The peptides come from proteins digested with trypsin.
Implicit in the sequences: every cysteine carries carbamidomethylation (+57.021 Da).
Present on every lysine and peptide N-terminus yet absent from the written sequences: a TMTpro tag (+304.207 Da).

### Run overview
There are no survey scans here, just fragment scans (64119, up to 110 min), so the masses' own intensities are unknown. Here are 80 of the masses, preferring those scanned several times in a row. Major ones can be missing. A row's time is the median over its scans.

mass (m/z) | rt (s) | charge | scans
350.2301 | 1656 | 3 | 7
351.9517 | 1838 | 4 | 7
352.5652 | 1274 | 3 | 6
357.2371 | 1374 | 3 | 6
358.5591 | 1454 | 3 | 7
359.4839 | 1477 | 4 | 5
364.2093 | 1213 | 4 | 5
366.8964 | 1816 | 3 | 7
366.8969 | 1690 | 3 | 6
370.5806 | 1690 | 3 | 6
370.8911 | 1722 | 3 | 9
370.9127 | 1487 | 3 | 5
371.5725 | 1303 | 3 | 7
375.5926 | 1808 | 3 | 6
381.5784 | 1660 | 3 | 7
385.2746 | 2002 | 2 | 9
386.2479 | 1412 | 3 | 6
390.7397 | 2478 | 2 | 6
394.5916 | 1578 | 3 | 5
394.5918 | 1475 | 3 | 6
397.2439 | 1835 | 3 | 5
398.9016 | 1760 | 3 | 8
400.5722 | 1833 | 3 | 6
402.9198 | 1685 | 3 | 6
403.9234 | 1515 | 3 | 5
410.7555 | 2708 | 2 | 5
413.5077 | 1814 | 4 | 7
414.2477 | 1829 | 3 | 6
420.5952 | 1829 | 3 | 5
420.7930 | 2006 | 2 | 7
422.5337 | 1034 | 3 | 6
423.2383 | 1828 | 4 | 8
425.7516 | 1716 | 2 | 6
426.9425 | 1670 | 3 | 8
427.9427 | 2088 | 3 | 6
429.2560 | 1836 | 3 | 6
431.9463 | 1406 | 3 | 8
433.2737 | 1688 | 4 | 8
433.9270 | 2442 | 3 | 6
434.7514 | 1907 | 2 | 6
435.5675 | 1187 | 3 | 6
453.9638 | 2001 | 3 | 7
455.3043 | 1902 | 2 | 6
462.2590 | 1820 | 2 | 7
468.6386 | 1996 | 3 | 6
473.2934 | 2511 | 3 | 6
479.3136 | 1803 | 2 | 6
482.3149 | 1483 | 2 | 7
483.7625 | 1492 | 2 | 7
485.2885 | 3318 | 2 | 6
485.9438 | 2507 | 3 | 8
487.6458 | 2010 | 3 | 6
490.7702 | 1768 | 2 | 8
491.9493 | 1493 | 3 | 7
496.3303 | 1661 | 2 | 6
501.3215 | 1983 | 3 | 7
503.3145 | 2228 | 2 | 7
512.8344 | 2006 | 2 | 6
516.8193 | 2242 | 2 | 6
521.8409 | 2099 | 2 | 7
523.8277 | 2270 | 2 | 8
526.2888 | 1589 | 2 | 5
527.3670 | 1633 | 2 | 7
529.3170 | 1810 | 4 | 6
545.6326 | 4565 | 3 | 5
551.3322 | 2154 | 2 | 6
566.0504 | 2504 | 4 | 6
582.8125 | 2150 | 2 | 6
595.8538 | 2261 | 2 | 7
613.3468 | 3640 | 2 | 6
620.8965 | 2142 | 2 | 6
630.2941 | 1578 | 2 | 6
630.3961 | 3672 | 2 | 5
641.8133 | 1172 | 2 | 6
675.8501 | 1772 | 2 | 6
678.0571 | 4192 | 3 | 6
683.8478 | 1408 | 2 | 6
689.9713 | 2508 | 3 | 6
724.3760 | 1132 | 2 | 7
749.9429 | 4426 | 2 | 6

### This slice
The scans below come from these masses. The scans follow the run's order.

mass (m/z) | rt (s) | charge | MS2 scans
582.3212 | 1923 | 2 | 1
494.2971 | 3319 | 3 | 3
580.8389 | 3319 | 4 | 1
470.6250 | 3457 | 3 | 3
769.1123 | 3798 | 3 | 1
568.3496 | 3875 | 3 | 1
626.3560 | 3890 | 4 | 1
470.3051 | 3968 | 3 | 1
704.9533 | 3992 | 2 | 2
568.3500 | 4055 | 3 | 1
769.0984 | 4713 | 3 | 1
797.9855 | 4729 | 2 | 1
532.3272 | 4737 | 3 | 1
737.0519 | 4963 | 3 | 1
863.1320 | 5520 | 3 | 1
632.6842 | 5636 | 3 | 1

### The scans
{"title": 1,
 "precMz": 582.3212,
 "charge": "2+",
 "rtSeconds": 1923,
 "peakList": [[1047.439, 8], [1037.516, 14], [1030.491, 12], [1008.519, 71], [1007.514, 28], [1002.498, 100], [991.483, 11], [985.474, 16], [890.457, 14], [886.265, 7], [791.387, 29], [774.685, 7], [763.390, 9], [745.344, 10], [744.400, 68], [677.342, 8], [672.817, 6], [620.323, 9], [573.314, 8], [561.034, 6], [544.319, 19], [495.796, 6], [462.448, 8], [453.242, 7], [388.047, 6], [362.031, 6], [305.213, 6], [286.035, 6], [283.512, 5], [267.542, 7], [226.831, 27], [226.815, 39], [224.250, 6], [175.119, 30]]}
Matched peaks:
175.119 y1 +R
544.319 y5
744.400 y7 +AE
620.323 b3 +DAE
677.342 b4 +G
791.387 b5 +N
890.457 b6 +V
763.390 a5
573.314 prec-H2O²⁺
305.213 cleaved tag
Call: DAEGNVVR
Certainty: high, 90%

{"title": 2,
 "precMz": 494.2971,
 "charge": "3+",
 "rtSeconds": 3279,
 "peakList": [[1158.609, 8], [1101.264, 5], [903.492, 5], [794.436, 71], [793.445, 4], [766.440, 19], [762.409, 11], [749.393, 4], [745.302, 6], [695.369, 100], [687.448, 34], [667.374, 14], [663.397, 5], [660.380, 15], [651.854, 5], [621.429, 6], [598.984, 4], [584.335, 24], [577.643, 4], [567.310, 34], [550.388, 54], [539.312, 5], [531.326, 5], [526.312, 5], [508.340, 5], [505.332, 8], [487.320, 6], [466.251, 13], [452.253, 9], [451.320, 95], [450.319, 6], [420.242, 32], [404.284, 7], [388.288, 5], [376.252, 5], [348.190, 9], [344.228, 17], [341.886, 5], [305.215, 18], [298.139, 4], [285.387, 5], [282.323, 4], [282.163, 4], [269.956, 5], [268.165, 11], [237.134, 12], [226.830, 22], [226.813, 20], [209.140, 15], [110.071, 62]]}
Matched peaks:
451.320 y1 +K
550.388 y2 +V
687.448 y3 +H
344.228 y3²⁺
531.326 y6²⁺ +FQV
420.242 b1 +D
567.310 b2 +F
695.369 b3 +Q
794.436 b4 +V
466.251 b5²⁺ +H
539.312 a2
667.374 a3
766.440 a4
209.140 internal VH-CO
237.134 internal VH
110.071 immonium H
305.215 cleaved tag
Call: DFQVHVK
Certainty: very high, 99%

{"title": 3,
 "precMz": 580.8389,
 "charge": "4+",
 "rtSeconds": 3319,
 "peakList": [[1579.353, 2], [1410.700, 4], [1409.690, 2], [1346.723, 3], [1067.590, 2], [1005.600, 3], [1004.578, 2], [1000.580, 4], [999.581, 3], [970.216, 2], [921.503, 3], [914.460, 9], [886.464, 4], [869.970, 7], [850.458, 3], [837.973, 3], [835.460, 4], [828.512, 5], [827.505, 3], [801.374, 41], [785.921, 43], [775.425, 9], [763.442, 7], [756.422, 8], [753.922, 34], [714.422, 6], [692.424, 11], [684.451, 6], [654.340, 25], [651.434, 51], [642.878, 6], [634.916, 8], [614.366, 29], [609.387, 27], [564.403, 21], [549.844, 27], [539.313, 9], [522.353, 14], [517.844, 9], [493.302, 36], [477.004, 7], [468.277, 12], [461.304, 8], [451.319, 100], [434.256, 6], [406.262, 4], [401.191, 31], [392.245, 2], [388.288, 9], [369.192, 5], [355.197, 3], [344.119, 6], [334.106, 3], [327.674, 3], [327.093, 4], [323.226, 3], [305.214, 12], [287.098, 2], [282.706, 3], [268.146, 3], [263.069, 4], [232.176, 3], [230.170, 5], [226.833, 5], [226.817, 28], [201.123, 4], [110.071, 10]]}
Matched peaks:
451.319 y1 +K
564.403 y2 +L
282.706 y2²⁺
651.434 y3 +S
406.262 b1 +T
493.302 b3²⁺ +M(+15.99)K
549.844 b4²⁺ +L
614.366 b5²⁺ +E
642.878 b6²⁺ +G
785.921 b9²⁺ +GND
835.460 b10²⁺ +V
869.970 b11-H2O²⁺
201.123 internal SL
287.098 internal GND
344.119 internal GGND
305.214 cleaved tag
Call: TM(+15.99)KLEGGNDVSLK
Certainty: very high, 99%
Apparently also in the isolation window: YADM(+15.99)LAM(+15.99)SAK, charge 3, m/z 580.98; its peaks: y2 522.353, b2 539.313, y3 609.387, b3 654.340, y4 756.422, b4 801.374, b5 914.460

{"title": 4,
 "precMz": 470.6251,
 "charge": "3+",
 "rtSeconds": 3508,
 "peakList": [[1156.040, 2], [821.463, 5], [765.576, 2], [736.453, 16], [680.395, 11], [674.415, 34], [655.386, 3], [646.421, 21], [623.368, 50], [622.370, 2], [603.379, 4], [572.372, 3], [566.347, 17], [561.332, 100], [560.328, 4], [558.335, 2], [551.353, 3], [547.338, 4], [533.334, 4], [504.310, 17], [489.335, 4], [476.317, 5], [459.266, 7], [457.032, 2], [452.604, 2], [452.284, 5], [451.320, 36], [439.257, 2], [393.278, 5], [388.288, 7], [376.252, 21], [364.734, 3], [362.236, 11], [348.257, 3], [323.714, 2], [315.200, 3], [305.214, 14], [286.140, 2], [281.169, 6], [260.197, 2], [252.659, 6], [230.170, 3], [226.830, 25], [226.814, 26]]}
Matched peaks:
451.320 y1 +K
566.347 y2 +D
623.368 y3 +G
736.453 y4 +L
376.252 b1 +A
504.310 b2 +Q
561.332 b3 +G
674.415 b4 +I
348.257 a1
476.317 a2
533.334 a3
646.421 a4
286.140 internal LGD
305.214 cleaved tag
Call: AQGILGDK
Certainty: very high, 99%

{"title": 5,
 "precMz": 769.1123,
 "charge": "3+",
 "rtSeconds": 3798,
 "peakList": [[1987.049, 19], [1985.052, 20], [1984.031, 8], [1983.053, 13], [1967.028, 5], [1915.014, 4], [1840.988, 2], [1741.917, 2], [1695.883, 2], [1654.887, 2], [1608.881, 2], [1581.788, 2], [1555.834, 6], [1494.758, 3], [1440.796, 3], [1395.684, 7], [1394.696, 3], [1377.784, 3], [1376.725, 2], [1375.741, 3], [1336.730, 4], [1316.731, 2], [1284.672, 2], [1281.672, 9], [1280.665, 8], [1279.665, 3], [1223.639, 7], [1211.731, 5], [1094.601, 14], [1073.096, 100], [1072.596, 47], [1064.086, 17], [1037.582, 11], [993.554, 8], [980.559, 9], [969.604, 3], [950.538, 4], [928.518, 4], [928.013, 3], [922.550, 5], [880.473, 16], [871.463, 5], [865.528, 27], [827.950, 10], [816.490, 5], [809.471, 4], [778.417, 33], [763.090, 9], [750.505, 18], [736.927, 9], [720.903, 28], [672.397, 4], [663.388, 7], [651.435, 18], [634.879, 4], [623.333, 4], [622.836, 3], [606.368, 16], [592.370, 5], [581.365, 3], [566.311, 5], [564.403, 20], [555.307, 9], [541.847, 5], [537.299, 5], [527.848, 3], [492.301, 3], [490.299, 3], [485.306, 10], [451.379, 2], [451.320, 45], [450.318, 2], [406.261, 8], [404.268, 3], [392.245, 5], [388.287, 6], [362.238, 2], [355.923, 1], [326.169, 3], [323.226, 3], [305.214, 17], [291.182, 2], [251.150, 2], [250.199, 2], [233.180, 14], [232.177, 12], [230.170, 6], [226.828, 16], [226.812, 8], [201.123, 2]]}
Against scan 3, this peptide measures about 15.01 Da lighter. The peaks in common include scan 3's b1, y1, y2 and y3. Moved by the same mass, divided by the ion's charge: that scan's b9²⁺ to 778.417, b10²⁺ to 827.950.
Matched peaks:
451.320 y1 +K
564.403 y2 +L
651.435 y3 +S
750.505 y4 +V
865.528 y5 +D
980.559 y6 +N(+0.98)
1037.582 y7 +G
1094.601 y8 +G
1223.639 y9 +E
1336.730 y10 +L
950.538 y12²⁺ +MK
406.261 b1 +T
537.299 b2 +M
969.604 b3 +K
485.306 b3²⁺
541.847 b4²⁺ +L
1211.731 b5 +E
606.368 b5²⁺
634.879 b6²⁺ +G
663.388 b7²⁺ +G
1440.796 b8 +N(+0.98)
720.903 b8²⁺
1555.834 b9 +D
778.417 b9²⁺
1654.887 b10 +V
827.950 b10²⁺
1741.917 b11 +S
871.463 b11²⁺
928.013 b12²⁺ +L
201.123 internal SL
305.214 cleaved tag
928.518 b12²⁺+i
Call: TMKLEGGN(+0.98)DVSLK
Certainty: very high, 99%

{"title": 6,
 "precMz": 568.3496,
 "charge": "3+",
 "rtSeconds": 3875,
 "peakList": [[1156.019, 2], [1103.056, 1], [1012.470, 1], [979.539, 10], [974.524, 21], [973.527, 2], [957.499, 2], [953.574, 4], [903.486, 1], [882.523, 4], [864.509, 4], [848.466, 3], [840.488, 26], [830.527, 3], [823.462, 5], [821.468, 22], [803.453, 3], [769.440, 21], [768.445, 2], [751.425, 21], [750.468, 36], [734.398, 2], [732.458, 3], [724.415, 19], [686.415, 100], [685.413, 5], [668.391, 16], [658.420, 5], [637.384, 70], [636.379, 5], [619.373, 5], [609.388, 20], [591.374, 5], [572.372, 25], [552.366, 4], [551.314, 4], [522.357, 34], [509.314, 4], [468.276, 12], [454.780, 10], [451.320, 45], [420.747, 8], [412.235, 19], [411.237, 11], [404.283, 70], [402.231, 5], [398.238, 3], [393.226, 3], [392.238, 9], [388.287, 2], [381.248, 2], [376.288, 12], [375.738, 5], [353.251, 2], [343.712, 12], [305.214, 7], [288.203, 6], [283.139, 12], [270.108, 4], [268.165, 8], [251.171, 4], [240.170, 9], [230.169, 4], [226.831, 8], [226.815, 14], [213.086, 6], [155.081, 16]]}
Matched peaks:
451.320 y1 +K
522.357 y2 +A
637.384 y3 +N(+0.98)
750.468 y4 +L
375.738 y4²⁺
509.314 y7²⁺ +PGI
404.283 b1 +V
572.372 b3 +PA
686.415 b4 +N
840.488 b6 +PG
953.574 b7 +I
619.373 y3-H2O
732.458 y4-H2O
823.462 b6-NH3
376.288 a1
658.420 a4
155.081 internal PG
268.165 internal PGI
283.139 internal PAN
381.248 internal PGIL
305.214 cleaved tag
Call: VPANPGILN(+0.98)AK
Certainty: very high, 99%

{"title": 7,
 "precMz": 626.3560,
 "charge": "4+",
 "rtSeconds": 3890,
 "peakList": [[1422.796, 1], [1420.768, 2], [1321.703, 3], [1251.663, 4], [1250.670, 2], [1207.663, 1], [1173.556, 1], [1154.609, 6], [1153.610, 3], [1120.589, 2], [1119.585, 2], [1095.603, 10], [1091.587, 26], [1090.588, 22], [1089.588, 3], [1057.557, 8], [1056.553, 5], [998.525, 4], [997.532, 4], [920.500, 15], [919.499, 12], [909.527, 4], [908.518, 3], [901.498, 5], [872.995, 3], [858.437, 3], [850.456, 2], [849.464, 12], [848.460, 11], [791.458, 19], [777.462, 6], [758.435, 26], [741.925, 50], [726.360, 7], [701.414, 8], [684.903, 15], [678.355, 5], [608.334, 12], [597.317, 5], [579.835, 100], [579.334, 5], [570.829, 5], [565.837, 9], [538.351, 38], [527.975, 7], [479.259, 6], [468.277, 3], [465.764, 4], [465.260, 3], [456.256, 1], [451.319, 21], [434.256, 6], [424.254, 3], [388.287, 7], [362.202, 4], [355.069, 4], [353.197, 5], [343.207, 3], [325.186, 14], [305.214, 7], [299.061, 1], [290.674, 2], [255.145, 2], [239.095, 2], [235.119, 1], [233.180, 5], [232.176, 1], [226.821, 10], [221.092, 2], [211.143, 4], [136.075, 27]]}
Matched peaks:
451.319 y1 +K
538.351 y2 +S
701.414 y3 +Y
758.435 y4 +G
434.256 b1 +E
597.317 b2 +Y
726.360 b3 +E
579.835 b4²⁺ +K
684.903 b6²⁺ +PL
741.925 b7²⁺ +N
791.458 b8²⁺ +V
872.995 b9²⁺ +Y
901.498 b10²⁺ +G
570.829 b4-H2O²⁺
211.143 internal PL
221.092 internal YG
325.186 internal PLN
424.254 internal PLNV
136.075 immonium Y
305.214 cleaved tag
Call: EYEKPLNVYGYSK
Certainty: very high, 99%
Apparently also in the isolation window: YGTPPHAGLAFGLDR, charge 3, m/z 626.01; its peaks: y6 678.355, y8 848.460, y9 919.499, y10 1056.553, y11 1153.610

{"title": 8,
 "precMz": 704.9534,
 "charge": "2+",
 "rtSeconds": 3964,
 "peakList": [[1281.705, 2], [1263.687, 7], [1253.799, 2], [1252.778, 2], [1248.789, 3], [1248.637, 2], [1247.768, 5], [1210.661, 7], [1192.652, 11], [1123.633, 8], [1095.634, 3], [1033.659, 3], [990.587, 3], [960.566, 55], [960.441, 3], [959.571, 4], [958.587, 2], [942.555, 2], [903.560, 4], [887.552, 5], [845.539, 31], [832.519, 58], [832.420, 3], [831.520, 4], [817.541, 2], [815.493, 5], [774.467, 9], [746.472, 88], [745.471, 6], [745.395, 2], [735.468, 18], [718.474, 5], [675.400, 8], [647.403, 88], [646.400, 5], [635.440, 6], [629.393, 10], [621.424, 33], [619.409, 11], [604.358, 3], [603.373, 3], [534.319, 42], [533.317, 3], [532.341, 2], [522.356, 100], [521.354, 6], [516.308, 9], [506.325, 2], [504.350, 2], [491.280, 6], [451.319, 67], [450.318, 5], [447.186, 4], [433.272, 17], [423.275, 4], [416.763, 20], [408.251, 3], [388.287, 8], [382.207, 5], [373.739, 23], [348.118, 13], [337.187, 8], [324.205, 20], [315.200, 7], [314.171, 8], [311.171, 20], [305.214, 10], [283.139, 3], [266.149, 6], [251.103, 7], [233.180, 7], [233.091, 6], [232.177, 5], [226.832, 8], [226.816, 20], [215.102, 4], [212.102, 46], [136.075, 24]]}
Matched peaks:
451.319 y1 +K
522.356 y2 +A
635.440 y3 +I
1033.659 y7
491.280 b2 +AD
604.358 b3 +I
675.400 b4 +A
774.467 b5 +V
887.552 b6 +I
958.587 b7 +A
504.350 y2-H2O
305.214 cleaved tag
Call: ADIAVIAK
Certainty: very high, 98%
Apparently also in the isolation window: QTIVVDYSAPNVAK, charge 3, m/z 705.08; its peaks: b2 534.319, y3 621.424, b3 647.403, y4 735.468, b4 746.472, y5 832.519, b5 845.539, y6 903.560, b6 960.566, y7 990.587, b7 1123.633, b8 1210.661, b9 1281.705

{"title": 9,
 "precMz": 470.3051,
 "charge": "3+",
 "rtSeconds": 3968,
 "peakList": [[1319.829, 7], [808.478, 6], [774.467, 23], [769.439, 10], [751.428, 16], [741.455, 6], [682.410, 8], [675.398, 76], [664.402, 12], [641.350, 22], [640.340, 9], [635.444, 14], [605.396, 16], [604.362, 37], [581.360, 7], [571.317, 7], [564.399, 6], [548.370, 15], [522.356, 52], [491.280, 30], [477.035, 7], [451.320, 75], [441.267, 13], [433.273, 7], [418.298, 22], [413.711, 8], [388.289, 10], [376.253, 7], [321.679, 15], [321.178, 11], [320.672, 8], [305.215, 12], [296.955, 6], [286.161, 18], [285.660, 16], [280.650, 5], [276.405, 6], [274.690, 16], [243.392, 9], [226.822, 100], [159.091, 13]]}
Same neutral mass as scan 8, at another charge and at about the same time. The peaks in common include scan 8's b2, b3, b4, b5, y1, y2 and y3.
Matched peaks:
451.320 y1 +K
522.356 y2 +A
635.444 y3 +I
376.253 b1 +A
491.280 b2 +D
604.362 b3 +I
675.398 b4 +A
774.467 b5 +V
305.215 cleaved tag
Call: ADIAVIAK
Certainty: very high, 99%

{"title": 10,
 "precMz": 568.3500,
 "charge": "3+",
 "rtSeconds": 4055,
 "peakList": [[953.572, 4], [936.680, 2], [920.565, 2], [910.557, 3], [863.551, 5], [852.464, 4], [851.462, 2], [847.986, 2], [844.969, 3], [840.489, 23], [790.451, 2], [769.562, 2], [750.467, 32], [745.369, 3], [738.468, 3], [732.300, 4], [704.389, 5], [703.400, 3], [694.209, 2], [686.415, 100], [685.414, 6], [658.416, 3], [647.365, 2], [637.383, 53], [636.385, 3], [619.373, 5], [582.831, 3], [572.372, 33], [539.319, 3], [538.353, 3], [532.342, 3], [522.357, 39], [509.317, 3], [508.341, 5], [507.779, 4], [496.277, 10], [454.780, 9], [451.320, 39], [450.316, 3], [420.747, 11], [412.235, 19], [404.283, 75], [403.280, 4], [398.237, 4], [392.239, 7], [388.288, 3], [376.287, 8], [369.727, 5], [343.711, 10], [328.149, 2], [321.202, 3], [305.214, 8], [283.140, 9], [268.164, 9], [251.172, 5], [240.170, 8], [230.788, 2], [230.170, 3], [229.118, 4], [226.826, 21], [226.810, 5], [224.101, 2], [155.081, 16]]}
The same precursor as scan 6, but 3 min later. The peaks in common include that scan's b4, b6, b7, y1, y2, y3, y4 and y7²⁺.
Matched peaks:
451.320 y1 +K
522.357 y2 +A
637.383 y3 +N(+0.98)
750.467 y4 +L
863.551 y5 +I
920.565 y6 +G
509.317 y7²⁺ +P
404.283 b1 +V
572.372 b3 +PA
686.415 b4 +N
840.489 b6 +PG
953.572 b7 +I
619.373 y3-H2O
376.287 a1
658.416 a4
155.081 internal PG
229.118 internal LN(+0.98)
268.164 internal PGI
283.140 internal PAN
496.277 internal PGILN(+0.98)
305.214 cleaved tag
Call: VPANPGILN(+0.98)AK
Certainty: very high, 99%

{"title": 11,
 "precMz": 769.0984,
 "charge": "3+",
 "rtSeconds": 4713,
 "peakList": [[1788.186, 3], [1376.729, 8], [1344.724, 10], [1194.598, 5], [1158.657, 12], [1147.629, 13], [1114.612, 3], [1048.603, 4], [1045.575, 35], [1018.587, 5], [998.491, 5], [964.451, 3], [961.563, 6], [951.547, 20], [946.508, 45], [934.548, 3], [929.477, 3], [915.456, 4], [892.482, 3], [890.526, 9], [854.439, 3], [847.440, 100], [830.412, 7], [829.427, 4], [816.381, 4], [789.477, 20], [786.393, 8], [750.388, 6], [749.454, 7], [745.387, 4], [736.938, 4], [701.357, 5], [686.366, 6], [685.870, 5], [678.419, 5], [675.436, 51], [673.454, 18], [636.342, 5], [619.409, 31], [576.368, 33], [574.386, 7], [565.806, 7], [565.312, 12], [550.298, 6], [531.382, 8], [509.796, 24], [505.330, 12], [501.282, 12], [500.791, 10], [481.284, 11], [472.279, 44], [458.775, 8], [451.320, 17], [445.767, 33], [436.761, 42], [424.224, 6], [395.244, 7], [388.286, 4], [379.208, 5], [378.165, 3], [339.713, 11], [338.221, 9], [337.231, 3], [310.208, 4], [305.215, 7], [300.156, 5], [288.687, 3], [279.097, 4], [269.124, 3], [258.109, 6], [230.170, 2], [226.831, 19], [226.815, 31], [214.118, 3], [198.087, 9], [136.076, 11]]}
Matched peaks:
379.208 y3 +GFR
636.342 y6 +GSI
750.388 y7 +N
847.440 y8 +P
424.224 y8²⁺
946.508 y9 +V
1045.575 y10 +V
1158.657 y11 +L
1344.724 y13 +GE
505.330 b2 +TV
576.368 b3 +A
675.436 b4 +V
789.477 b5 +N
890.526 b6 +T
961.563 b7 +A
1018.587 b8 +G
1147.629 b9 +E
829.427 y8-H2O
830.412 y8-NH3
929.477 y9-NH3
214.118 internal VN
258.109 internal AGE
269.124 internal PNG
300.156 internal GEL
305.215 cleaved tag
Call: TVAVNTAGELVVPNGSIGFR
Certainty: very high, 99%
Apparently also in the isolation window: LLM(+15.99)AIGEPVM(+15.99)VDTAQEPR, charge 3, m/z 769.40; its peaks: b2 531.382, b3 678.419, y6 701.357, b4 749.454, y7 816.381, y8 915.456, b7 1048.603

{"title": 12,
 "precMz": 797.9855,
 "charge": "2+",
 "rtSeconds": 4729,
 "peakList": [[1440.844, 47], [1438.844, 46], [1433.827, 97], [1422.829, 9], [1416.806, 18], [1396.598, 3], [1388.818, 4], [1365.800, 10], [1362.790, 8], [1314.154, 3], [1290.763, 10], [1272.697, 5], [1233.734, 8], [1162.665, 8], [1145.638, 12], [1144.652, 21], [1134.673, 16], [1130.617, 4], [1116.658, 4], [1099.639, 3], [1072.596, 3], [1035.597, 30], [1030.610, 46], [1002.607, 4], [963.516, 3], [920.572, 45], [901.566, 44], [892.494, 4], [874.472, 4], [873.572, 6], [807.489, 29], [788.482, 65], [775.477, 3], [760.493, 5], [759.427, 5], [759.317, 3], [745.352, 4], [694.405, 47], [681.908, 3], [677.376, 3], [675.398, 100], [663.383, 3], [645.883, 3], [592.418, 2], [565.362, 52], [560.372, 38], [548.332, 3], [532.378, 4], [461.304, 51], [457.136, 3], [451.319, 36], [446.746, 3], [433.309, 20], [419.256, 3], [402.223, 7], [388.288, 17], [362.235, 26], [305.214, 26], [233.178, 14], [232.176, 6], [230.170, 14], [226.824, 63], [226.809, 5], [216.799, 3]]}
Matched peaks:
451.319 y1 +K
565.362 y2 +N
694.405 y3 +E
807.489 y4 +L
920.572 y5 +L
1035.597 y6 +D
1134.673 y7 +V
1233.734 y8 +V
362.235 b1 +G
461.304 b2 +V
560.372 b3 +V
675.398 b4 +D
788.482 b5 +L
901.566 b6 +L
1030.610 b7 +E
1144.652 b8 +N
548.332 y2-NH3
677.376 y3-NH3
1116.658 y7-H2O
433.309 a2
532.378 a3
873.572 a6
305.214 cleaved tag
Call: GVVDLLENK
Certainty: very high, 99%

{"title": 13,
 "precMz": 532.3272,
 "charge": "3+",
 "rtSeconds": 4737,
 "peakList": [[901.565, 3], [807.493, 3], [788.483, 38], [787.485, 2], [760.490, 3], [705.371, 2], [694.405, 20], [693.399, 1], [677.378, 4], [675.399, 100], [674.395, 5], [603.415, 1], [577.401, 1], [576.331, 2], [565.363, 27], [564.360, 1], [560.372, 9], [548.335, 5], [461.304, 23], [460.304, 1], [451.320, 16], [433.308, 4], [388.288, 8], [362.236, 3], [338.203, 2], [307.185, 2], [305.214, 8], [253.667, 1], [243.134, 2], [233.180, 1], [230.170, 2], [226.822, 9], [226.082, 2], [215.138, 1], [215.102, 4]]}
Same neutral mass as scan 12, at another charge and at about the same time. The peaks in common include that scan's b3, b4, b5, b6, y1, y2, y3 and y4.
Matched peaks:
451.320 y1 +K
565.363 y2 +N
694.405 y3 +E
807.493 y4 +L
362.236 b1 +G
461.304 b2 +V
560.372 b3 +V
675.399 b4 +D
788.483 b5 +L
901.565 b6 +L
548.335 y2-NH3
677.378 y3-NH3
433.308 a2
760.490 a5
215.102 internal VD
215.138 internal LE-CO
243.134 internal LE
305.214 cleaved tag
Call: GVVDLLENK
Certainty: very high, 99%

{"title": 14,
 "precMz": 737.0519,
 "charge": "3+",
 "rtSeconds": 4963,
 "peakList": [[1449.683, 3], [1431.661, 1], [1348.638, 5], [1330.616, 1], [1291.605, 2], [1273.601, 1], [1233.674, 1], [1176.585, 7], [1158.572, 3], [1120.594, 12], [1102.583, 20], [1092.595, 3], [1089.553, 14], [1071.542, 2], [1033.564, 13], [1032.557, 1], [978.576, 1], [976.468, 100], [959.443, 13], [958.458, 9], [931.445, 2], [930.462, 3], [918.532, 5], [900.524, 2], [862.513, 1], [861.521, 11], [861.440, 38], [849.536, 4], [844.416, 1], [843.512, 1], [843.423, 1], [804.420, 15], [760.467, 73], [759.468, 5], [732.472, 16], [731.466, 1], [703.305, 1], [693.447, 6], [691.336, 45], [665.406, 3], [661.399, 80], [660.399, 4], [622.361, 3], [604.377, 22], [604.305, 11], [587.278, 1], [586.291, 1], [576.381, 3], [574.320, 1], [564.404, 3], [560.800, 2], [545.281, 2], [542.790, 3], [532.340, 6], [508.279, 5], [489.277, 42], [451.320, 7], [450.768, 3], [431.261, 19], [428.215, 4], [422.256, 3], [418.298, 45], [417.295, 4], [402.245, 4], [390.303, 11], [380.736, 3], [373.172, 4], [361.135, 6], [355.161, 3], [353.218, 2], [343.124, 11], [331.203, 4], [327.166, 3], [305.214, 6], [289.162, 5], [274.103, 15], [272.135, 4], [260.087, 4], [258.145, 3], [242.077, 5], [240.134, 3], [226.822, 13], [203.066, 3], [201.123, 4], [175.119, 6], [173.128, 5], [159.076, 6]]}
Matched peaks:
175.119 y1 +R
289.162 y2 +N
402.245 y3 +L
489.277 y4 +S
604.305 y5 +D
691.336 y6 +S
804.420 y7 +L
861.440 y8 +G
976.468 y9 +N(+0.98)
1089.553 y10 +L
545.281 y10²⁺
1176.585 y11 +S
1291.605 y12 +D
1348.638 y13 +G
1449.683 y14 +T
418.298 b1 +I
604.377 b2 +W
661.399 b3 +G
760.467 b4 +V
861.521 b5 +T
918.532 b6 +G
1033.564 b7 +D
1120.594 b8 +S
1233.674 b9 +L
272.135 y2-NH3
586.291 y5-H2O
587.278 y5-NH3
843.423 y8-H2O
844.416 y8-NH3
958.458 y9-H2O
959.443 y9-NH3
1071.542 y10-H2O
1158.572 y11-H2O
1273.601 y12-H2O
1330.616 y13-H2O
1431.661 y14-H2O
843.512 b5-H2O
900.524 b6-H2O
1102.583 b8-H2O
390.303 a1
576.381 a2
732.472 a4
1092.595 a8
159.076 internal TG
173.128 internal VT-CO
201.123 internal VT
203.066 internal DS
240.134 internal GVT-H2O
242.077 internal GDS-H2O
258.145 internal GVT
260.087 internal GDS
274.103 internal TGD
361.135 internal TGDS
373.172 internal VTGD
305.214 cleaved tag
Call: IWGVTGDSLN(+0.98)GLSDSLNR
Certainty: very high, 99%

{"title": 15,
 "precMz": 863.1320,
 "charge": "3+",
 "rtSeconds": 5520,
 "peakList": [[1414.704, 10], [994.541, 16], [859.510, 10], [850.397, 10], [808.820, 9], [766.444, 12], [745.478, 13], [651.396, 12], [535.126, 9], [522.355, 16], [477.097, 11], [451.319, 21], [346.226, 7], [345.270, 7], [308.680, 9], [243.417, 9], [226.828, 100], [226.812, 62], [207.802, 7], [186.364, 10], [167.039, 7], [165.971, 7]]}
Matched peaks: no ion series assigned
Call: not identified

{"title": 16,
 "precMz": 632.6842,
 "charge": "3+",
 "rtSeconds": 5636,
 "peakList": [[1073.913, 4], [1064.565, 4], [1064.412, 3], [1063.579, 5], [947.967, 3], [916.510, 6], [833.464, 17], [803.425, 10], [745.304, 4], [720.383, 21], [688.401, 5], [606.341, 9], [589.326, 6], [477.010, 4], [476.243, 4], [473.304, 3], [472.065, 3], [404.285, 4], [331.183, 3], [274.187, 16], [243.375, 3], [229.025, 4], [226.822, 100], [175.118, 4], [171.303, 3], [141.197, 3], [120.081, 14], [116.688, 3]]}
Matched peaks:
175.118 y1 +R
274.187 y2 +V
476.243 y4 +SD
589.326 y5 +L
688.401 y6 +V
803.425 y7 +D
916.510 y8 +L
1063.579 y9 +F
404.285 b1 +V
606.341 b3 +SD
720.383 b4 +N
833.464 b5 +L
473.304 b2-H2O
120.081 immonium F
Call: VSDNLFLDVLSDVR
Certainty: very high, 99%

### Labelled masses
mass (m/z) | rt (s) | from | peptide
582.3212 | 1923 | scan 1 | DAEGNVVR
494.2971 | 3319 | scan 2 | DFQVHVK
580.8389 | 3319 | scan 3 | TM(+15.99)KLEGGNDVSLK
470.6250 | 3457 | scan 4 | AQGILGDK
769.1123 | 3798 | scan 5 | TMKLEGGN(+0.98)DVSLK
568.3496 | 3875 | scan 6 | VPANPGILN(+0.98)AK
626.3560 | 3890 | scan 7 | EYEKPLNVYGYSK
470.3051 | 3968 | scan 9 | ADIAVIAK
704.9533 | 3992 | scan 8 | ADIAVIAK
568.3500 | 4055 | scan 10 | VPANPGILN(+0.98)AK
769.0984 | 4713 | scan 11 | TVAVNTAGELVVPNGSIGFR
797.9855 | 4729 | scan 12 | GVVDLLENK
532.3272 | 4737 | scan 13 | GVVDLLENK
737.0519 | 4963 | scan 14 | IWGVTGDSLN(+0.98)GLSDSLNR
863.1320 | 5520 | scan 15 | unassigned
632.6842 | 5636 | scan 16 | VSDNLFLDVLSDVR